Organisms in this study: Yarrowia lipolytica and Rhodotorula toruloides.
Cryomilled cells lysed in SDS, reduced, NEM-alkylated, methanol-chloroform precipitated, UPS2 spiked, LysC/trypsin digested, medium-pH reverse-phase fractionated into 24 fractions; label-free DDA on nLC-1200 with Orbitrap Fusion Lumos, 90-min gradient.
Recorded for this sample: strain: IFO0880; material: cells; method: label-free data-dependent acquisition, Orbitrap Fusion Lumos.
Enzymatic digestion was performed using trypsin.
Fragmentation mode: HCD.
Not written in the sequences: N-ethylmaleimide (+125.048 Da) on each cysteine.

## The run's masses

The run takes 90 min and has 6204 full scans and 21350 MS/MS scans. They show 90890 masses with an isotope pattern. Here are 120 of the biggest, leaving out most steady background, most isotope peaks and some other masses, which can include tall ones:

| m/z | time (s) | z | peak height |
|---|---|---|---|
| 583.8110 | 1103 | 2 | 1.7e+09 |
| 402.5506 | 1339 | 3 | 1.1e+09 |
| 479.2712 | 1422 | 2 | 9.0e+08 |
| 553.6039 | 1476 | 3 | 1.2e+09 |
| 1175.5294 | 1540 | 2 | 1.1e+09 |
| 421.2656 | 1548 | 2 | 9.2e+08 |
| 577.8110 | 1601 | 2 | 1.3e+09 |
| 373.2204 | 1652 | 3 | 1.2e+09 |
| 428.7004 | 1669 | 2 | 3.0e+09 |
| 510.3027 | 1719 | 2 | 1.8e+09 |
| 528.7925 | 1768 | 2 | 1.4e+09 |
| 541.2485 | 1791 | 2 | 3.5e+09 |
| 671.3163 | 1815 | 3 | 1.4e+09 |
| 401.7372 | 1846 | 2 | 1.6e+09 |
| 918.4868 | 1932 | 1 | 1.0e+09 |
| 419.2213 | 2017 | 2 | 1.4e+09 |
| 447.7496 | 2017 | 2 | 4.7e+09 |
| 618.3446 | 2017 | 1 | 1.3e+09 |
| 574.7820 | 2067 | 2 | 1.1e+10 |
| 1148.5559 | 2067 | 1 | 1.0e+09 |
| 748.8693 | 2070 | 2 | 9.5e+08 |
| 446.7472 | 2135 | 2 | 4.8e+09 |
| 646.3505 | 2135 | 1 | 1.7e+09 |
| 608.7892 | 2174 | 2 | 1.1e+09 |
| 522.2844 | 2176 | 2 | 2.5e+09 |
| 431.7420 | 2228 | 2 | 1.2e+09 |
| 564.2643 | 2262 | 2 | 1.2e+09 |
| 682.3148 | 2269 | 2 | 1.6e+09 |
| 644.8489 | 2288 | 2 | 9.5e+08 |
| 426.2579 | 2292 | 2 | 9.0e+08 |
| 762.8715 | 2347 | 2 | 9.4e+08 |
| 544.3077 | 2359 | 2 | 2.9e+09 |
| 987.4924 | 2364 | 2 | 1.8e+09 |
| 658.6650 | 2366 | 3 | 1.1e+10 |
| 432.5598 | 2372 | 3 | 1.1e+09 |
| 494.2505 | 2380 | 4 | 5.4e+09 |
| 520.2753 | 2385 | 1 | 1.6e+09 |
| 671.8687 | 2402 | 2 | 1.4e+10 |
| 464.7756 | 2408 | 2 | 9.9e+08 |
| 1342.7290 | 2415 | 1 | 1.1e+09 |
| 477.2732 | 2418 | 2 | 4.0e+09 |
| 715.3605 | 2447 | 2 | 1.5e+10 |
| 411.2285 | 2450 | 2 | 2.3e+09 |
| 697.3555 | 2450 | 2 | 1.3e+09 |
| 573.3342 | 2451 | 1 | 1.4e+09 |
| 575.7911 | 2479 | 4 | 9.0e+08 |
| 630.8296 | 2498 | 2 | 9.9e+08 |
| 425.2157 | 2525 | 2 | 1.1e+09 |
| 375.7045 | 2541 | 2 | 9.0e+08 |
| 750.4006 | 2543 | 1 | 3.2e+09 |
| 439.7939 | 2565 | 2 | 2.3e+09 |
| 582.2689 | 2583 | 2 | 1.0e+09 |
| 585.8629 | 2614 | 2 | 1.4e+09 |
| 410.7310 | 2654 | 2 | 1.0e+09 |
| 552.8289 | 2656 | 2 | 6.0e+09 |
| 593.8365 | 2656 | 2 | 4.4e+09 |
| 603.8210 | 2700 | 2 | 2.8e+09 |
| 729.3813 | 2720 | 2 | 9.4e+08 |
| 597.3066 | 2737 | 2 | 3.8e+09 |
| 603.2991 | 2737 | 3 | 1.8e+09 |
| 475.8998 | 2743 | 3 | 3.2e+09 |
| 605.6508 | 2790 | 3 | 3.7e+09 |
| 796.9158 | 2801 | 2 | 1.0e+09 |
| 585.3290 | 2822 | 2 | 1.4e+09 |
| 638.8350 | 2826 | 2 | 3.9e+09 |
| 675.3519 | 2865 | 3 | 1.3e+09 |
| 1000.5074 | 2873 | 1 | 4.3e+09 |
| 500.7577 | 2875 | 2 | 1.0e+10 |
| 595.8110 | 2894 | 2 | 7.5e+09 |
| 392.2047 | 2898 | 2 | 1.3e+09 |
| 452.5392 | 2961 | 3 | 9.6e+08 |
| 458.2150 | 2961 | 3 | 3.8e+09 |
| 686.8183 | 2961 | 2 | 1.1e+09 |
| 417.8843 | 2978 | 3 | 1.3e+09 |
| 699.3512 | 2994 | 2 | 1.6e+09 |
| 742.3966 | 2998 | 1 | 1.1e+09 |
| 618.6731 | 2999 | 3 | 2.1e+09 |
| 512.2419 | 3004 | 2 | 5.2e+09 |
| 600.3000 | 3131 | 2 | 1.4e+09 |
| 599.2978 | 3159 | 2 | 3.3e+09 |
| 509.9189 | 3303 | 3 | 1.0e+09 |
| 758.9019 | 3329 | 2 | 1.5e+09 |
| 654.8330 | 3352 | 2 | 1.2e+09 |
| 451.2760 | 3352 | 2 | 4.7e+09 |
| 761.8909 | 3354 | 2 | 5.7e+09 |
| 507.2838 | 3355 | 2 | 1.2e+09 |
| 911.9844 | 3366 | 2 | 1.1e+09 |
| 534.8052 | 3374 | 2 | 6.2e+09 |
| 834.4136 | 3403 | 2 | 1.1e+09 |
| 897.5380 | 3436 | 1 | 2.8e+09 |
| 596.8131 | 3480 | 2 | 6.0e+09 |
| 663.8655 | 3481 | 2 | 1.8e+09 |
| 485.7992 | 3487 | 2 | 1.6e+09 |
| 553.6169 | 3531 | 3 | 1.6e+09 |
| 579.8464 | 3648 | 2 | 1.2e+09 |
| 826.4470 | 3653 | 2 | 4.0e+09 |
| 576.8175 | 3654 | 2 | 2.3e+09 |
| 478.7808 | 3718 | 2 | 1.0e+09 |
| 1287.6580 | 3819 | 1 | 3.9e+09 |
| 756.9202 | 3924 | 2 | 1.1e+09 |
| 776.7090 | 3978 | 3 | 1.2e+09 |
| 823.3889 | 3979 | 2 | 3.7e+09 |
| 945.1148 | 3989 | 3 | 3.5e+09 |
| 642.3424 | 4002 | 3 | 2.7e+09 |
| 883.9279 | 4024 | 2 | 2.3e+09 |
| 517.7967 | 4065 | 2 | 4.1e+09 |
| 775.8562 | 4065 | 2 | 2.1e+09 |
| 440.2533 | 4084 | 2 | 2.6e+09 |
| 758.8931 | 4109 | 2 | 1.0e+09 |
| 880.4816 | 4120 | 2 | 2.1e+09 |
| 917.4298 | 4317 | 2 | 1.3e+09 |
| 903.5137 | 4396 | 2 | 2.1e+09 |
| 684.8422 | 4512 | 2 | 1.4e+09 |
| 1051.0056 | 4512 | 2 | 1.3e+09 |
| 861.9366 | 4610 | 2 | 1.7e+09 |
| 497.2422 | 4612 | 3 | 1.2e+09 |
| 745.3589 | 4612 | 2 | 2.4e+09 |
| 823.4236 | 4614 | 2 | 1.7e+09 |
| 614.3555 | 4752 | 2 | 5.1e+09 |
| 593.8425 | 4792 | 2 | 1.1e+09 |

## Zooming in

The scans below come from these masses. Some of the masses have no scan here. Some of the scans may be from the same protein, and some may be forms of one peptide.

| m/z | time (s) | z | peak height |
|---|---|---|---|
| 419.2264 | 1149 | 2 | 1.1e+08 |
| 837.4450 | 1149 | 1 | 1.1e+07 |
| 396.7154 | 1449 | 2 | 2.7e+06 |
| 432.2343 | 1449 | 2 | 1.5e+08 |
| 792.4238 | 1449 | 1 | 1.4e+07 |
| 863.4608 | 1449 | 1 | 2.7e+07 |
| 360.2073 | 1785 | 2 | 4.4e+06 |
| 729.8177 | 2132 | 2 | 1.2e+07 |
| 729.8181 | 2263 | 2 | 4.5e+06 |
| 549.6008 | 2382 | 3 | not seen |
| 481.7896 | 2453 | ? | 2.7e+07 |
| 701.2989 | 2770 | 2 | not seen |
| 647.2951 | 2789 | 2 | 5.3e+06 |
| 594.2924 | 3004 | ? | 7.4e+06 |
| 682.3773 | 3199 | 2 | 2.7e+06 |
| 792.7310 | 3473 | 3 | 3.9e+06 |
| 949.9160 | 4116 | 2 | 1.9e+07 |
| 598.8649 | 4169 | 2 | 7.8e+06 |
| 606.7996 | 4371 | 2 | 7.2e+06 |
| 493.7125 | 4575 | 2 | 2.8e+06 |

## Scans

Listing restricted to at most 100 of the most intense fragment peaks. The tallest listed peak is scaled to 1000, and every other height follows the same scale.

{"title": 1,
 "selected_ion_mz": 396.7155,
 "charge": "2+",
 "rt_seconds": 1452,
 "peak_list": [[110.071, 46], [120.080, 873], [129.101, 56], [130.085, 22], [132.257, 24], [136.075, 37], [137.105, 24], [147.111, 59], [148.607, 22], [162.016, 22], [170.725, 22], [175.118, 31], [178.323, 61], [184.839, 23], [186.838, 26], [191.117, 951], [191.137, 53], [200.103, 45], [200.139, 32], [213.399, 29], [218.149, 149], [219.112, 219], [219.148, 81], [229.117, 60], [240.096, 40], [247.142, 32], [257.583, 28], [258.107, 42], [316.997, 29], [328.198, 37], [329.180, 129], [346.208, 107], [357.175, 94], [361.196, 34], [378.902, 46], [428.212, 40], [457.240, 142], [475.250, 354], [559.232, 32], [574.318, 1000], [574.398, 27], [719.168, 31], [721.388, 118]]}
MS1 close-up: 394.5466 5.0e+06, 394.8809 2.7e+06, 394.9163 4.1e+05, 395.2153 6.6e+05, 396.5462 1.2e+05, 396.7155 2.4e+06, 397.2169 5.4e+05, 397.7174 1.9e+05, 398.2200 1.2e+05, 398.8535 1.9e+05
Sequences that fit:
- AFVEQAK | very high
Labelled peaks: y5 at 574.318 | a2 at 191.117 | imm. F at 120.080 | y4 at 475.250 | b2 at 219.112 | y2 at 218.149 | y4-H2O at 457.240 | y3-NH3 at 329.180 | y6 at 721.388 | y3 at 346.208 | int VEQ at 357.175 | int FV-CO at 219.148 | int VE at 229.117 | y1 at 147.111 | y1-H2O at 129.101 | int QA at 200.103 | int EQ at 258.107 | int VEQA at 428.212 | int EQ-H2O at 240.096 | y3-H2O at 328.198 | y6²⁺ at 361.196 | int FV at 247.142 | y2-H2O at 200.139 | y1-NH3 at 130.085

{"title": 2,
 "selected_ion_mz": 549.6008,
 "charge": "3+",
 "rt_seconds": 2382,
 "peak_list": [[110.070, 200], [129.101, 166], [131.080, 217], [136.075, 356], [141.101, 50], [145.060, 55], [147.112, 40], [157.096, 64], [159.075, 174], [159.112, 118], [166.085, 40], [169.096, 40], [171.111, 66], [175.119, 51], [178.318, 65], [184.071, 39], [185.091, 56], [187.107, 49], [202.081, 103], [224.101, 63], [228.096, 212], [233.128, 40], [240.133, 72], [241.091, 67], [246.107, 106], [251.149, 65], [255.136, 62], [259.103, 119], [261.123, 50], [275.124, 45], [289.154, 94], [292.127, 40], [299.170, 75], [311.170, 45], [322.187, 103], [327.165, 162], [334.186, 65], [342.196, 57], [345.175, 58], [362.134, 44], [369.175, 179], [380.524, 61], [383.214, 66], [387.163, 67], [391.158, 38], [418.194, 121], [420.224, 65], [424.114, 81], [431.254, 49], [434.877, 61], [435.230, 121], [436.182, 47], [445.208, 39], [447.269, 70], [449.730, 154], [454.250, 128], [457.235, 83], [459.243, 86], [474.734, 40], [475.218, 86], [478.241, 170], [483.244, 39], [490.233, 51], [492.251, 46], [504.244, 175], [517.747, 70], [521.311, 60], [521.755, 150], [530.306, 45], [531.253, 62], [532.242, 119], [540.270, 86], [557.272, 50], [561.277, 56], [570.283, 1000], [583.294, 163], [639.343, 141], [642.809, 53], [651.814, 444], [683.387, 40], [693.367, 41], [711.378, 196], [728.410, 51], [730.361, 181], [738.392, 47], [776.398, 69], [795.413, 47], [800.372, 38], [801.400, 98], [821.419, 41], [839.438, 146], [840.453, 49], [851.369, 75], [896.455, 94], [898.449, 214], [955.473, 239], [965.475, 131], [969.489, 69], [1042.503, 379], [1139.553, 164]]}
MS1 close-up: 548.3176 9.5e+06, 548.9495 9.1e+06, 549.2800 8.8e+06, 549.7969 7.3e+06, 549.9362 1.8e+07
Sequences that fit:
- SASVYPSGPAFEAHAR | very high
Labelled peaks: y11²⁺ at 570.283 | y12²⁺ at 651.814 | y10 at 1042.503 | imm. Y at 136.075 | y9 at 955.473 | a2 at 131.080 | y8 at 898.449 | b3-H2O at 228.096 | imm. H at 110.070 | y6 at 730.361 | b2 at 159.075 | y9²⁺ at 478.241 | y11 at 1139.553 | y5 at 583.294 | b4-H2O at 327.165 | y8²⁺ at 449.730 | y10²⁺ at 521.755 | y4 at 454.250 | int SV-CO at 159.112 | b3 at 246.107 | y7 at 801.400 | y3 at 383.214 | int PS-CO at 157.096 | b4 at 345.175 | int PS at 185.091 | y11-H2O²⁺ at 561.277 | int SG at 145.060 | y12-H2O²⁺ at 642.809 | y1 at 175.119 | b5-H2O at 490.233 | int PA-CO at 141.101 | int YP at 261.123 | int PSGPAF at 557.272 | int SV at 187.107 | int YP-CO at 233.128 | int PA at 169.096 | int PAFE at 445.208

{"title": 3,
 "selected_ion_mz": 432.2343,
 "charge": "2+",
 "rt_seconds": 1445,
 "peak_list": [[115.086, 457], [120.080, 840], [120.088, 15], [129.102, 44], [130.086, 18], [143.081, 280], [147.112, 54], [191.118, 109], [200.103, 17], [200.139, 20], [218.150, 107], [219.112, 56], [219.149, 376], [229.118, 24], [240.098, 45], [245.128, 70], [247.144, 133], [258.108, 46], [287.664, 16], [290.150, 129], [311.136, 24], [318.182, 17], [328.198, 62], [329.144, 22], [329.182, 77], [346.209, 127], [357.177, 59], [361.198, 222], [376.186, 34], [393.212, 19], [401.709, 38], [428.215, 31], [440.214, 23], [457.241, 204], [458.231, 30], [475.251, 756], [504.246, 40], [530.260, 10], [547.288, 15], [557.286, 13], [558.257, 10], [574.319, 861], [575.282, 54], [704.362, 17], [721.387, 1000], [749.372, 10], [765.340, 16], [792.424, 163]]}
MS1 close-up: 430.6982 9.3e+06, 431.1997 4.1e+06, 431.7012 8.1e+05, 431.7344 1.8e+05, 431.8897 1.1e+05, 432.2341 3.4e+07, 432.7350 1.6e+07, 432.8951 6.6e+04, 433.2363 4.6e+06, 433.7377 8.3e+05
Relative to scan 1, the neutral mass is about 71.04 Da heavier. The two peak together, so the shorter may have broken off the longer in the ion source. The peaks in common include scan 1's y1, y2, y3, y4, y5, y6 and y6²⁺. Shifted by that mass: scan 1's b2 to 290.150 (b3 here).
Sequences that fit:
- AAFVEQAK | very high
Labelled peaks: y6 at 721.387 | y5 at 574.319 | imm. F at 120.080 | y4 at 475.251 | a2 at 115.086 | int FV-CO at 219.149 | b2 at 143.081 | y6²⁺ at 361.198 | y4-H2O at 457.241 | y7 at 792.424 | int FV at 247.144 | b3 at 290.150 | y3 at 346.209 | int AF-CO at 191.118 | y2 at 218.150 | y3-NH3 at 329.182 | y3-H2O at 328.198 | int VEQ at 357.177 | int AF at 219.112 | y1 at 147.112 | int EQ at 258.108 | int EQ-H2O at 240.098 | y1-H2O at 129.102 | int FVEQ at 504.246 | int FVE at 376.186 | int VEQA at 428.215 | int EQA-H2O at 311.136 | int VE at 229.118 | int EQA at 329.144 | y2-H2O at 200.139 | y1-NH3 at 130.086 | int AFV at 318.182 | int QA at 200.103 | y6-NH3 at 704.362 | y5²⁺ at 287.664

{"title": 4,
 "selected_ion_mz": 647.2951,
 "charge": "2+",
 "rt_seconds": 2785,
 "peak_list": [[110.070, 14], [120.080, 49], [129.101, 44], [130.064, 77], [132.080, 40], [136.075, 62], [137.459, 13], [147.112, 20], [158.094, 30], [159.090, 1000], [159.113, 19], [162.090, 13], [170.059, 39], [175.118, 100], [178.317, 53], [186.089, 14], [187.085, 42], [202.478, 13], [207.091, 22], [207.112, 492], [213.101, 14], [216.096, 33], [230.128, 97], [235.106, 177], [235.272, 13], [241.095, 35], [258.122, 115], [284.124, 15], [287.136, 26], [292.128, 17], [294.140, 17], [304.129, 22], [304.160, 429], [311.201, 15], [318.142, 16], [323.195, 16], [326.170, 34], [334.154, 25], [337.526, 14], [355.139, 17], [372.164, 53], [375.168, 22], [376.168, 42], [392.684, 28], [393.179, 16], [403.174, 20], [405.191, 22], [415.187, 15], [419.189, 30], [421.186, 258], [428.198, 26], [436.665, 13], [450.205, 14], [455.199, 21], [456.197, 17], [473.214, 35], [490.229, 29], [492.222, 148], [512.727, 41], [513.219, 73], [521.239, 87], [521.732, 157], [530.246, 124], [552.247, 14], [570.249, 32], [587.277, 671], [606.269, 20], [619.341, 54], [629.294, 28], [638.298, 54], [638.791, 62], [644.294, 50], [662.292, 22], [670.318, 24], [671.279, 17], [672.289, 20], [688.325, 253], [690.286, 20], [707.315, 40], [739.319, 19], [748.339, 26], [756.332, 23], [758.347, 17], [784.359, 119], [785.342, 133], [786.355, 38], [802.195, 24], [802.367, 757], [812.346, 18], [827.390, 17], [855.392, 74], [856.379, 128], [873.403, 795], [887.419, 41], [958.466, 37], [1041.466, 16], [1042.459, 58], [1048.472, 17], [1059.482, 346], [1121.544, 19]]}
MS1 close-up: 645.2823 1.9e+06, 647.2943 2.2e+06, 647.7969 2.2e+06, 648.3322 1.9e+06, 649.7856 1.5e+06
Sequences that fit:
- SFWANTPADER | very high
Labelled peaks: imm. W at 159.090 | y8 at 873.403 | y7 at 802.367 | y5 at 587.277 | a2 at 207.112 | y2 at 304.160 | y9 at 1059.482 | b3 at 421.186 | y6 at 688.325 | b2 at 235.106 | y9-NH3²⁺ at 521.732 | b4 at 492.222 | y7-NH3 at 785.342 | y8-NH3 at 856.379 | y9²⁺ at 530.246 | y7-H2O at 784.359 | int WA at 258.122 | y1 at 175.118 | int WA-CO at 230.128 | y9-H2O²⁺ at 521.239 | y8-H2O at 855.392 | y9-NH3 at 1042.459 | int WAN at 372.164 | imm. F at 120.080 | b6 at 707.315 | b7-H2O at 786.355 | int WANT at 473.214 | int NT at 216.096 | y5-NH3 at 570.249 | y3 at 419.189 | y1-NH3 at 158.094 | y4 at 490.229 | y7-H2O²⁺ at 392.684 | y2-NH3 at 287.136 | y8-H2O²⁺ at 428.198 | int FW at 334.154 | y6-H2O at 670.318 | int FWA at 405.191 | b5 at 606.269 | b3-H2O at 403.174 | b6-NH3 at 690.286 | y5²⁺ at 294.140 | y7-NH3²⁺ at 393.179 | y9-H2O at 1041.466 | int PAD at 284.124 | int AN at 186.089

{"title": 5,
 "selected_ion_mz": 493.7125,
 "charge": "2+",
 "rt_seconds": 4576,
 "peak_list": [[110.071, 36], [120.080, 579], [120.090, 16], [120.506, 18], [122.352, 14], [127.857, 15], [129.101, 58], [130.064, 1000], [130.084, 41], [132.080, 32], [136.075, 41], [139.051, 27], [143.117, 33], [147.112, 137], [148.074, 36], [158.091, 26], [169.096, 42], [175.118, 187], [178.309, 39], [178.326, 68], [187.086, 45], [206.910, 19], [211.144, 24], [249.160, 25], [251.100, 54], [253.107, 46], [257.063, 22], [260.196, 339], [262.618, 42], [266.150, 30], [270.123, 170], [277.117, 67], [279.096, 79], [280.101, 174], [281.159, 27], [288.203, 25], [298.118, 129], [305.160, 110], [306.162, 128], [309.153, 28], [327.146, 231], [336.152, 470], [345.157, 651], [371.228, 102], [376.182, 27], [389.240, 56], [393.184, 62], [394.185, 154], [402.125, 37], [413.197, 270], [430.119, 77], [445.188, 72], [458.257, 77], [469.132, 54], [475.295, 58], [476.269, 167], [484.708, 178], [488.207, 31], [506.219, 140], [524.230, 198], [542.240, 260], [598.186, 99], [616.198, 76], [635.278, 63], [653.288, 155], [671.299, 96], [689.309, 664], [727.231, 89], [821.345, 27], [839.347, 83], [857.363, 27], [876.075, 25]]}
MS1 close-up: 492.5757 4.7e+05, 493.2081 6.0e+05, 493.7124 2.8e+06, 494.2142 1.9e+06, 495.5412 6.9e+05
Sequences that fit: unassigned

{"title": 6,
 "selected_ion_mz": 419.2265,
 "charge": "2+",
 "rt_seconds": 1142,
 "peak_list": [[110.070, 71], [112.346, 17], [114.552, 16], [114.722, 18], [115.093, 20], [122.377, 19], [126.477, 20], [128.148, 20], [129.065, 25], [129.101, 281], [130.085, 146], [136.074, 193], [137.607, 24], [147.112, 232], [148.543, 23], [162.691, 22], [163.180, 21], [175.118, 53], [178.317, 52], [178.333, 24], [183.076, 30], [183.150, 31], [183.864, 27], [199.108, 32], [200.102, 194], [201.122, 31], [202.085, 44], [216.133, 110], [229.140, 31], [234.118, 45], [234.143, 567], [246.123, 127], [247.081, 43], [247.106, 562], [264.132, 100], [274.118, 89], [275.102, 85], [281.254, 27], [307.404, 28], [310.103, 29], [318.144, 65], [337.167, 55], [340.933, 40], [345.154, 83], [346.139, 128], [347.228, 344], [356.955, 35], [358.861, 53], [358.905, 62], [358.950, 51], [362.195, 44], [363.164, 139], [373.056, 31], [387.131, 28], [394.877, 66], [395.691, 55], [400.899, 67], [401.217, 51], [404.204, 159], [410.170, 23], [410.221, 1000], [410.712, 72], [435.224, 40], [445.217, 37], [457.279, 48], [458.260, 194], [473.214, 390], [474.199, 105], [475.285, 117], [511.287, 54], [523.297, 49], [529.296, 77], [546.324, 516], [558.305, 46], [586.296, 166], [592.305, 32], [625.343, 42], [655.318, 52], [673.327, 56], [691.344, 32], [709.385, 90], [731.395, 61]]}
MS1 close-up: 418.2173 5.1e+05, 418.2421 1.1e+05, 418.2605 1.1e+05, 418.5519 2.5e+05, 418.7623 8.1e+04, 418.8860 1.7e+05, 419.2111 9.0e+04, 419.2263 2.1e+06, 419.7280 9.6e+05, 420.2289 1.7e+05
Sequences that fit:
- QYAQISK | very high
Labelled peaks: precursor-H2O²⁺ at 410.221 | y2 at 234.143 | y5 at 546.324 | b4-H2O at 473.214 | y3 at 347.228 | y1-H2O at 129.101 | y1 at 147.112 | int AQ at 200.102 | y4-NH3 at 458.260 | imm. Y at 136.074 | b5-H2O at 586.296 | y1-NH3 at 130.085 | b3 at 363.164 | b3-NH3 at 346.139 | y4 at 475.285 | y2-H2O at 216.133 | b4-NH3 at 474.199 | a2 at 264.132 | y6 at 709.385 | b2-H2O at 274.118 | b2-NH3 at 275.102 | b3-H2O at 345.154 | y5-NH3 at 529.296 | precursor-NH3²⁺ at 410.712 | b6-H2O at 673.327 | y4-H2O at 457.279 | b6 at 691.344 | int IS at 201.122 | y4-H2O²⁺ at 229.140

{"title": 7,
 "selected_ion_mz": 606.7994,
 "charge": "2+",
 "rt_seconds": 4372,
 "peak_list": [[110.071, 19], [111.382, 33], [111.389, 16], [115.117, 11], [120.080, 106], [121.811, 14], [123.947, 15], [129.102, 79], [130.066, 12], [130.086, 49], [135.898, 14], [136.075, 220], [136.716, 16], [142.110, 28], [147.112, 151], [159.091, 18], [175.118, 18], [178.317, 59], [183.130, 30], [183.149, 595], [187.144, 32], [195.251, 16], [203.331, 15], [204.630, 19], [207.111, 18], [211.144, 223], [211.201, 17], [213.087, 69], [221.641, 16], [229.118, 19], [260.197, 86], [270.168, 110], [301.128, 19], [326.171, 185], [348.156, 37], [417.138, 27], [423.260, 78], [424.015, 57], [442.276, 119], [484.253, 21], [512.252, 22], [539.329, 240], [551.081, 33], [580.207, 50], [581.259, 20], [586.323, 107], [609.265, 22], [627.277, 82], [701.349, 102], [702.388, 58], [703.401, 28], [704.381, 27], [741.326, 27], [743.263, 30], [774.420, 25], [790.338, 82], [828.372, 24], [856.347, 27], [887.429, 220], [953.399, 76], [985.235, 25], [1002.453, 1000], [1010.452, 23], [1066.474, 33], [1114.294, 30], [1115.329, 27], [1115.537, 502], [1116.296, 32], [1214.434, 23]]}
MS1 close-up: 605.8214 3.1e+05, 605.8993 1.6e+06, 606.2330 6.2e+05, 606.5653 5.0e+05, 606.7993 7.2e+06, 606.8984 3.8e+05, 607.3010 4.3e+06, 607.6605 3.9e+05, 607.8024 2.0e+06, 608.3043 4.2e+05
Sequences that fit:
- PLDWDYYLK | very high
Labelled peaks: y7 at 1002.453 | a2 at 183.149 | y8 at 1115.537 | b2 at 211.144 | imm. Y at 136.075 | y6 at 887.429 | b3 at 326.171 | y1 at 147.112 | y4 at 586.323 | y5 at 701.349 | y2 at 260.197 | b5 at 627.277 | b6 at 790.338 | y1-H2O at 129.102 | y3 at 423.260 | b7 at 953.399 | int DWDY at 580.207 | y1-NH3 at 130.086 | b8 at 1066.474 | int DWD at 417.138 | b5-H2O at 609.265 | b4 at 512.252 | a4 at 484.253 | int LD at 229.118 | imm. W at 159.091

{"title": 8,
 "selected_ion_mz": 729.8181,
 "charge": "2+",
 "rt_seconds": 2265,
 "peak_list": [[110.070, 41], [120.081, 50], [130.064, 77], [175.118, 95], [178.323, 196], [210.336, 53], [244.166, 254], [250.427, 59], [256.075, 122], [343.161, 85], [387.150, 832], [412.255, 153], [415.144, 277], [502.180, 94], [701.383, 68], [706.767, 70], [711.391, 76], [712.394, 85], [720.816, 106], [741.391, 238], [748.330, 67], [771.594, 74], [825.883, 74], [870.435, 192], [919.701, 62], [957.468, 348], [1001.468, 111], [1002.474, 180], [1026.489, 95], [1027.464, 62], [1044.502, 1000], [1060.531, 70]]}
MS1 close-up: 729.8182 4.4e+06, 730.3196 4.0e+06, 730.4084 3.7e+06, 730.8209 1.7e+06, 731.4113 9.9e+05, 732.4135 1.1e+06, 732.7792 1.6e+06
Sequences that fit:
- CWSSETNNPAPK | very high
Labelled peaks: y10 at 1044.502 | a2 at 387.150 | y9 at 957.468 | b2 at 415.144 | y2 at 244.166 | y7 at 741.391 | y8 at 870.435 | y4 at 412.255 | precursor-H2O²⁺ at 720.816 | y10-H2O at 1026.489 | b3 at 502.180 | y10-NH3 at 1027.464

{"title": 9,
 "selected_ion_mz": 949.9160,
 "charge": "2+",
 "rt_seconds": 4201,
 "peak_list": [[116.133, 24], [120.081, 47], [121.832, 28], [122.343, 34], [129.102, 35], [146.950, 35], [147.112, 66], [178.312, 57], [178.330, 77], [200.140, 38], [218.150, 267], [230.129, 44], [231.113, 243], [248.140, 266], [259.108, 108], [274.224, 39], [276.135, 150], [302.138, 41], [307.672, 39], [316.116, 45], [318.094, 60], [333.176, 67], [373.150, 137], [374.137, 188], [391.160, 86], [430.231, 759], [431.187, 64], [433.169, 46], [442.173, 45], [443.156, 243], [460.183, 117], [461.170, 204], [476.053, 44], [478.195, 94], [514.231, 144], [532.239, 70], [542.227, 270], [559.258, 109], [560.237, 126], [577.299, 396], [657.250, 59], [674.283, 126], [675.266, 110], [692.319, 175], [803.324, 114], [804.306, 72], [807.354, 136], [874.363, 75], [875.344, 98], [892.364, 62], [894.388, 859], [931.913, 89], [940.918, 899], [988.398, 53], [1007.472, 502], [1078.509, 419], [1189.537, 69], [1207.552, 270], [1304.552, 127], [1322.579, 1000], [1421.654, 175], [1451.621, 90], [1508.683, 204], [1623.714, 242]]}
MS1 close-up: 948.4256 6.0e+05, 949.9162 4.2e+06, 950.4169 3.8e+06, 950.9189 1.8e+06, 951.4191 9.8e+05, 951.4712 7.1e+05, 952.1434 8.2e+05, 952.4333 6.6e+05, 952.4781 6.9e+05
Sequences that fit:
- QFDSVDEAISDDFPDAK | very high
Labelled peaks: y12 at 1322.579 | precursor-H2O²⁺ at 940.918 | y8 at 894.388 | y4 at 430.231 | y9 at 1007.472 | y10 at 1078.509 | y5 at 577.299 | y11 at 1207.552 | y2 at 218.150 | a2 at 248.140 | y15 at 1623.714 | y14 at 1508.683 | b4-NH3 at 461.170 | b3-NH3 at 374.137 | y13 at 1421.654 | b2 at 276.135 | b3-H2O at 373.150 | y7 at 807.354 | b5-NH3 at 560.237 | b6-H2O at 674.283 | b4-H2O at 460.183 | b7-H2O at 803.324 | b6-NH3 at 675.266 | b5-H2O at 559.258 | b2-NH3 at 259.108 | b8-NH3 at 875.344 | b4 at 478.195 | b3 at 391.160 | b8-H2O at 874.363 | b7-NH3 at 804.306 | y11-H2O at 1189.537 | y3 at 333.176 | y1 at 147.112 | b8 at 892.364 | int SDD at 318.094 | imm. F at 120.081 | int DEA at 316.116 | int DSV at 302.138 | y2-H2O at 200.140 | y1-H2O at 129.102

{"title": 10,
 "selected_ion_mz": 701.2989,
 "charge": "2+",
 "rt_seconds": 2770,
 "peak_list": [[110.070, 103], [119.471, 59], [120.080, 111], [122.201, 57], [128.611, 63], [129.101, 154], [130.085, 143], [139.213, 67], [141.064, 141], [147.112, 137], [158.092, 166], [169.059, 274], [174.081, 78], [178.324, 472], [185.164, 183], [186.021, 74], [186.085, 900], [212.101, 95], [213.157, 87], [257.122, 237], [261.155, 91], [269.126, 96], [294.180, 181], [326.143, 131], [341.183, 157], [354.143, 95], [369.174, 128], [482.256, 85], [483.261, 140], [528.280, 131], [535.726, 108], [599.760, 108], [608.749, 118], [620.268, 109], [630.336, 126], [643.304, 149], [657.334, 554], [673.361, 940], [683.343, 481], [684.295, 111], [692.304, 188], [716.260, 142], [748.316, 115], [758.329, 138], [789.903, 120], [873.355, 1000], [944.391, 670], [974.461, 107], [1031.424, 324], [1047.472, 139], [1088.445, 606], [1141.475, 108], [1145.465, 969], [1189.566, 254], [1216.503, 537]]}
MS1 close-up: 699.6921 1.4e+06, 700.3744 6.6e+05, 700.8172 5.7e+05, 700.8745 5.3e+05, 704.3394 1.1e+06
Sequences that fit:
- ANAGGSAN[Deamidated]DDSFFK | very high
Labelled peaks: y7 at 873.355 | y11 at 1145.465 | b2 at 186.085 | y8 at 944.391 | y10 at 1088.445 | y12 at 1216.503 | y9 at 1031.424 | b2-NH3 at 169.059 | b3 at 257.122 | y2 at 294.180 | a2 at 158.092 | y1-H2O at 129.101 | y5 at 643.304 | y1-NH3 at 130.085 | y6 at 758.329 | y1 at 147.112 | y4 at 528.280 | y12²⁺ at 608.749 | imm. F at 120.080 | y10-H2O²⁺ at 535.726

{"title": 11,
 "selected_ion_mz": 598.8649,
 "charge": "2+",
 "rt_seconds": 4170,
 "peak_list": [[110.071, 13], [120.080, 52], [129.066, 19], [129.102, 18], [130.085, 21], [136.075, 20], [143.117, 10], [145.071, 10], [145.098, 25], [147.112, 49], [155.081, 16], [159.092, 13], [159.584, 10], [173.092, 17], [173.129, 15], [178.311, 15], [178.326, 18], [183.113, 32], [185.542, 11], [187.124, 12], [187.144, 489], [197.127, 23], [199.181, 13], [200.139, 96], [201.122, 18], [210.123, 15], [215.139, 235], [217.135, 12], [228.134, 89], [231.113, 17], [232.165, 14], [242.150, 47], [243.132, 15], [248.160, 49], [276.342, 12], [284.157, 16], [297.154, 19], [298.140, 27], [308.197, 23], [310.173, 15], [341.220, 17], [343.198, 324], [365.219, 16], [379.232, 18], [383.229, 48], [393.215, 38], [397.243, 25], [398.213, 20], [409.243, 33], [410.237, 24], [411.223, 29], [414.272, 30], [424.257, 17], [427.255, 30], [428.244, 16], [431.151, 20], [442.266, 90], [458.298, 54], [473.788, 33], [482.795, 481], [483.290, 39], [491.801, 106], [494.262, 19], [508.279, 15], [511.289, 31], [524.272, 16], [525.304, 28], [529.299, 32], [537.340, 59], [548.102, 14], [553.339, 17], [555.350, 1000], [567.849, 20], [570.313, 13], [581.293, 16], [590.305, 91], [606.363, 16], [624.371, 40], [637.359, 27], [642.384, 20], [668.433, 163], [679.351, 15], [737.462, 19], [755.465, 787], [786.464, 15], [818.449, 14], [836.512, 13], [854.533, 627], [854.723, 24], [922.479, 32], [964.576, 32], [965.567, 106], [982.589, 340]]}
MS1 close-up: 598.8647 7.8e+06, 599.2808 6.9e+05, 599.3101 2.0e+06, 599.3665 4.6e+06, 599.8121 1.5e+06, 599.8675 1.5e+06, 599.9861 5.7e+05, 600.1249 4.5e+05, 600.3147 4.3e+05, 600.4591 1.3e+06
Sequences that fit:
- TLQVSLPPLTK | very high
Labelled peaks: y5 at 555.350 | y7 at 755.465 | y8 at 854.533 | a2 at 187.144 | y9-H2O²⁺ at 482.795 | y9 at 982.589 | b3 at 343.198 | b2 at 215.139 | y6 at 668.433 | y9²⁺ at 491.801 | y9-NH3 at 965.567 | int QV-CO at 200.139 | b4 at 442.266 | int QV at 228.134 | y5-H2O at 537.340 | y4 at 458.298 | y1 at 147.112 | y2 at 248.160 | int LQ at 242.150 | b6-H2O at 624.371 | y9-NH3²⁺ at 483.290 | int PPLT at 409.243 | int SL-H2O at 183.113 | y9-H2O at 964.576 | b5 at 529.299 | b5-H2O at 511.289 | a4 at 414.272 | int VSLP at 397.243 | b2-H2O at 197.127 | int LPP at 308.197 | y1-NH3 at 130.085 | b6 at 642.384 | y7-H2O at 737.462 | y1-H2O at 129.102 | int SL at 201.122 | int LQV at 341.220 | b4-H2O at 424.257 | int SL-CO at 173.129

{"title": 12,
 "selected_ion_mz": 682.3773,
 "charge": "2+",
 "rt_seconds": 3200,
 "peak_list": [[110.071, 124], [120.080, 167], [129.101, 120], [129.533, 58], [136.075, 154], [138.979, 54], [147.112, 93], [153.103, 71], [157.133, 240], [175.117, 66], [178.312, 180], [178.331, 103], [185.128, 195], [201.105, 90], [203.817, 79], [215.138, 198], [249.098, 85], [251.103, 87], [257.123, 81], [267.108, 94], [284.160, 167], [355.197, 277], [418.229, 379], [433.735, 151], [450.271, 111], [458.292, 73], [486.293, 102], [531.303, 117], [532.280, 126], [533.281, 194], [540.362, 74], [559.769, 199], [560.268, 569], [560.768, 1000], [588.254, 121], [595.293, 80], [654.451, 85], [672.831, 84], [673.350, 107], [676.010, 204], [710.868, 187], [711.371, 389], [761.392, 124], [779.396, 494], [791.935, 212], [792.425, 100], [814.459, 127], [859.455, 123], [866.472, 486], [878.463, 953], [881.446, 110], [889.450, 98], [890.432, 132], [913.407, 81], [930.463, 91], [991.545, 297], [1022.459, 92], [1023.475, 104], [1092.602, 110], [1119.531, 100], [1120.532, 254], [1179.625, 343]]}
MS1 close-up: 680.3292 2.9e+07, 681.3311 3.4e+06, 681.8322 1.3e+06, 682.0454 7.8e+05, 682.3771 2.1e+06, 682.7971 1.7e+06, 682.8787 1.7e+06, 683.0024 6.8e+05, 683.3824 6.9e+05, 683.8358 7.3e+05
Sequences that fit:
- LASTIVTM[Oxidation]LPSSK | very high
Labelled peaks: y8 at 878.463 | y7 at 779.396 | y4 at 418.229 | y11 at 1179.625 | y9 at 991.545 | b4-H2O at 355.197 | a2 at 157.133 | b2 at 185.128 | y8-CH4SO at 814.459 | y7-H2O at 761.392 | y1-H2O at 129.101 | y10 at 1092.602 | b5 at 486.293 | y1 at 147.112

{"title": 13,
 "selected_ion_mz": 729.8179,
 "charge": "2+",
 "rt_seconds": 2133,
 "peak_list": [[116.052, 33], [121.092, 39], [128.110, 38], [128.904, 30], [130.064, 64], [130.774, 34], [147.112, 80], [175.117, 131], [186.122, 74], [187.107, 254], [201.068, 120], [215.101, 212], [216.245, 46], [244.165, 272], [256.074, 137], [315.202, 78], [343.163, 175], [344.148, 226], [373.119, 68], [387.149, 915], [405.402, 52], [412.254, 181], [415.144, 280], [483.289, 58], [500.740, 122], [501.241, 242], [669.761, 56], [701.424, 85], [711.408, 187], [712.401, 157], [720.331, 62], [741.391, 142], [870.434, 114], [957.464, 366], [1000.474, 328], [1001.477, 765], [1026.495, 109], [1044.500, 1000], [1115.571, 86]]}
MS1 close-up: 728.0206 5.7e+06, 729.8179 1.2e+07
Same precursor as scan 8, but 2 min earlier. Shared peaks include that scan's b2, y2, y4, y7, y8, y9 and y10.
Sequences that fit:
- CWSSETNNPAPK | very high
Labelled peaks: y10 at 1044.500 | a2 at 387.149 | y9 at 957.464 | b2 at 415.144 | y2 at 244.165 | y4 at 412.254 | y7 at 741.391 | a1 at 201.068 | y8 at 870.434 | y10-H2O at 1026.495 | y1 at 147.112 | y3 at 315.202

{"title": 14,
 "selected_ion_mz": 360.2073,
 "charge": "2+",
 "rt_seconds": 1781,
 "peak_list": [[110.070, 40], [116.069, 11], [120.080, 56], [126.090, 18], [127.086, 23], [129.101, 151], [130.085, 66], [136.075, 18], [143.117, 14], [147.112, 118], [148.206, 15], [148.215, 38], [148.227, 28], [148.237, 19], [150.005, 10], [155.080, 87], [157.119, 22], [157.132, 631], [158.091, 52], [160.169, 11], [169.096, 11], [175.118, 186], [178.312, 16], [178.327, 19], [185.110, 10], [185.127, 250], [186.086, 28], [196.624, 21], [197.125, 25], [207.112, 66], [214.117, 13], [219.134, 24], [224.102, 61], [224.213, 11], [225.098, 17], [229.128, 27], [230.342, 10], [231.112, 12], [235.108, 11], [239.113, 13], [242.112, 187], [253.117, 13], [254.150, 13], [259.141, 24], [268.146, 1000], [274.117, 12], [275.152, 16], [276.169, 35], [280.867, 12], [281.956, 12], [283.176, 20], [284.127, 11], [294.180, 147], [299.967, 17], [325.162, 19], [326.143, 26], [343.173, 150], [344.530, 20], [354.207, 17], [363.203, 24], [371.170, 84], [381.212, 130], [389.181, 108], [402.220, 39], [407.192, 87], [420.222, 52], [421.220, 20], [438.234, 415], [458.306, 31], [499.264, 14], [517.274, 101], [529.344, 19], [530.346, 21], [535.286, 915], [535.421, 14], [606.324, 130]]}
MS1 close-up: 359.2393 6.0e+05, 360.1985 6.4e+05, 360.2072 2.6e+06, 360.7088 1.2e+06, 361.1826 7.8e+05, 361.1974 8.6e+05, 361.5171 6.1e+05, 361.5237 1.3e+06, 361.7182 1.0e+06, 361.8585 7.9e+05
Sequences that fit:
- LAPGSFK | very high
Labelled peaks: y5²⁺ at 268.146 | y5 at 535.286 | a2 at 157.132 | y4 at 438.234 | b2 at 185.127 | int PGS at 242.112 | y1-H2O at 129.101 | y2 at 294.180 | y3 at 381.212 | y6 at 606.324 | y1 at 147.112 | int PGSF at 389.181 | y5-H2O at 517.274 | int PG at 155.080 | int SF-CO at 207.112 | y1-NH3 at 130.085 | int PGS-H2O at 224.102 | imm. F at 120.080 | y4-H2O at 420.222 | y2-H2O at 276.169 | y3-H2O at 363.203 | y5-H2O²⁺ at 259.141 | int PG-CO at 127.086 | int AP at 169.096 | int SF at 235.108

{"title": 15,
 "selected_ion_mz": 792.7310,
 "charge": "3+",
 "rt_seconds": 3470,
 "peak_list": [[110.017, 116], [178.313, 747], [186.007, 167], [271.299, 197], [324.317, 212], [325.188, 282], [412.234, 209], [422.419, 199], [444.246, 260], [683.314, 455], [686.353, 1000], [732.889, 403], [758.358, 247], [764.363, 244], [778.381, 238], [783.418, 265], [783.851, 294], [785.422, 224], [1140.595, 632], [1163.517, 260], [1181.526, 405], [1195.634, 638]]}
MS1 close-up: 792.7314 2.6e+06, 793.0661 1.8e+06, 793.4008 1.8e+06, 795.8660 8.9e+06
Sequences that fit:
- HGLPTEESAASTPAEIVPGPPYR | low
Labelled peaks: y6 at 686.353 | y11 at 1195.634 | b12 at 1181.526 | b12-H2O at 1163.517 | y7 at 785.422

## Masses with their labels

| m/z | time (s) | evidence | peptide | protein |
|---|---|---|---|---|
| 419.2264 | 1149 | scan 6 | QYAQISK | 60S ribosomal protein l34 (A0A061AUV7) |
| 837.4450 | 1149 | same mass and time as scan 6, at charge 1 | QYAQISK | 60S ribosomal protein l34 (A0A061AUV7) |
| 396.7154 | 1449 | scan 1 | AFVEQAK | RHTO0S05e09098g1_1 (A0A061AZY0) |
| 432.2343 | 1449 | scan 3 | AAFVEQAK | RHTO0S05e09098g1_1 (A0A061AZY0) |
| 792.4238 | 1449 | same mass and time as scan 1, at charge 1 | AFVEQAK | RHTO0S05e09098g1_1 (A0A061AZY0) |
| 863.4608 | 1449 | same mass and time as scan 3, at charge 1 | AAFVEQAK | RHTO0S05e09098g1_1 (A0A061AZY0) |
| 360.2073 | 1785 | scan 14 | LAPGSFK | RHTO0S05e09098g1_1 (A0A061AZY0) |
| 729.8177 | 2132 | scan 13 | CWSSETNNPAPK | 3-hydroxyisobutyrate dehydrogenase (A0A0K3CH66) |
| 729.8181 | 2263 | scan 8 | CWSSETNNPAPK | 3-hydroxyisobutyrate dehydrogenase (A0A0K3CH66) |
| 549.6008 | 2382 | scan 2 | SASVYPSGPAFEAHAR | RHTO0S05e09098g1_1 (A0A061AZY0) |
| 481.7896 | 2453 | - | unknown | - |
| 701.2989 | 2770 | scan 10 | ANAGGSAN[Deamidated]DDSFFK | RHTO0S05e09098g1_1 (A0A061AZY0) |
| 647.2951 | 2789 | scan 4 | SFWANTPADER | Ubiquitin-like modifier-activating enzyme ATG7 (A0A0K3CW82) |
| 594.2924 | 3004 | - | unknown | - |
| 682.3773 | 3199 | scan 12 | LASTIVTM[Oxidation]LPSSK | 3-hydroxyisobutyrate dehydrogenase (A0A0K3CH66) |
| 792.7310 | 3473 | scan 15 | HGLPTEESAASTPAEIVPGPPYR (uncertain) | Ubiquitin-like modifier-activating enzyme ATG7 (A0A0K3CW82), if the peptide is right |
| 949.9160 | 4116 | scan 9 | QFDSVDEAISDDFPDAK | RHTO0S05e09098g1_1 (A0A061AZY0) |
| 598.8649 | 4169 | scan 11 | TLQVSLPPLTK | RHTO0S05e09098g1_1 (A0A061AZY0) |
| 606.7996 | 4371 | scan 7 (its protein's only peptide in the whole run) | PLDWDYYLK | Noc2p family-domain containing protein (A0A2T0A224) (rests on one peptide) |
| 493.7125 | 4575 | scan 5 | unknown | - |

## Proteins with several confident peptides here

- Scans 1, 2, 3, 9, 10, 11 and 14: 7 peptides of RHTO0S05e09098g1_1 (RHTO0S_05e09098g, A0A061AZY0). These scans cover residues 8-18, 34-49, 142-155, 172-188, 436-443 and 449-455 of its 458 residues.
- Scans 8, 12 and 13: 2 peptides of 3-hydroxyisobutyrate dehydrogenase (FGENESH: predicted gene_4.168, A0A0K3CH66). These scans cover residues 96-108 and 280-291 of its 404 residues.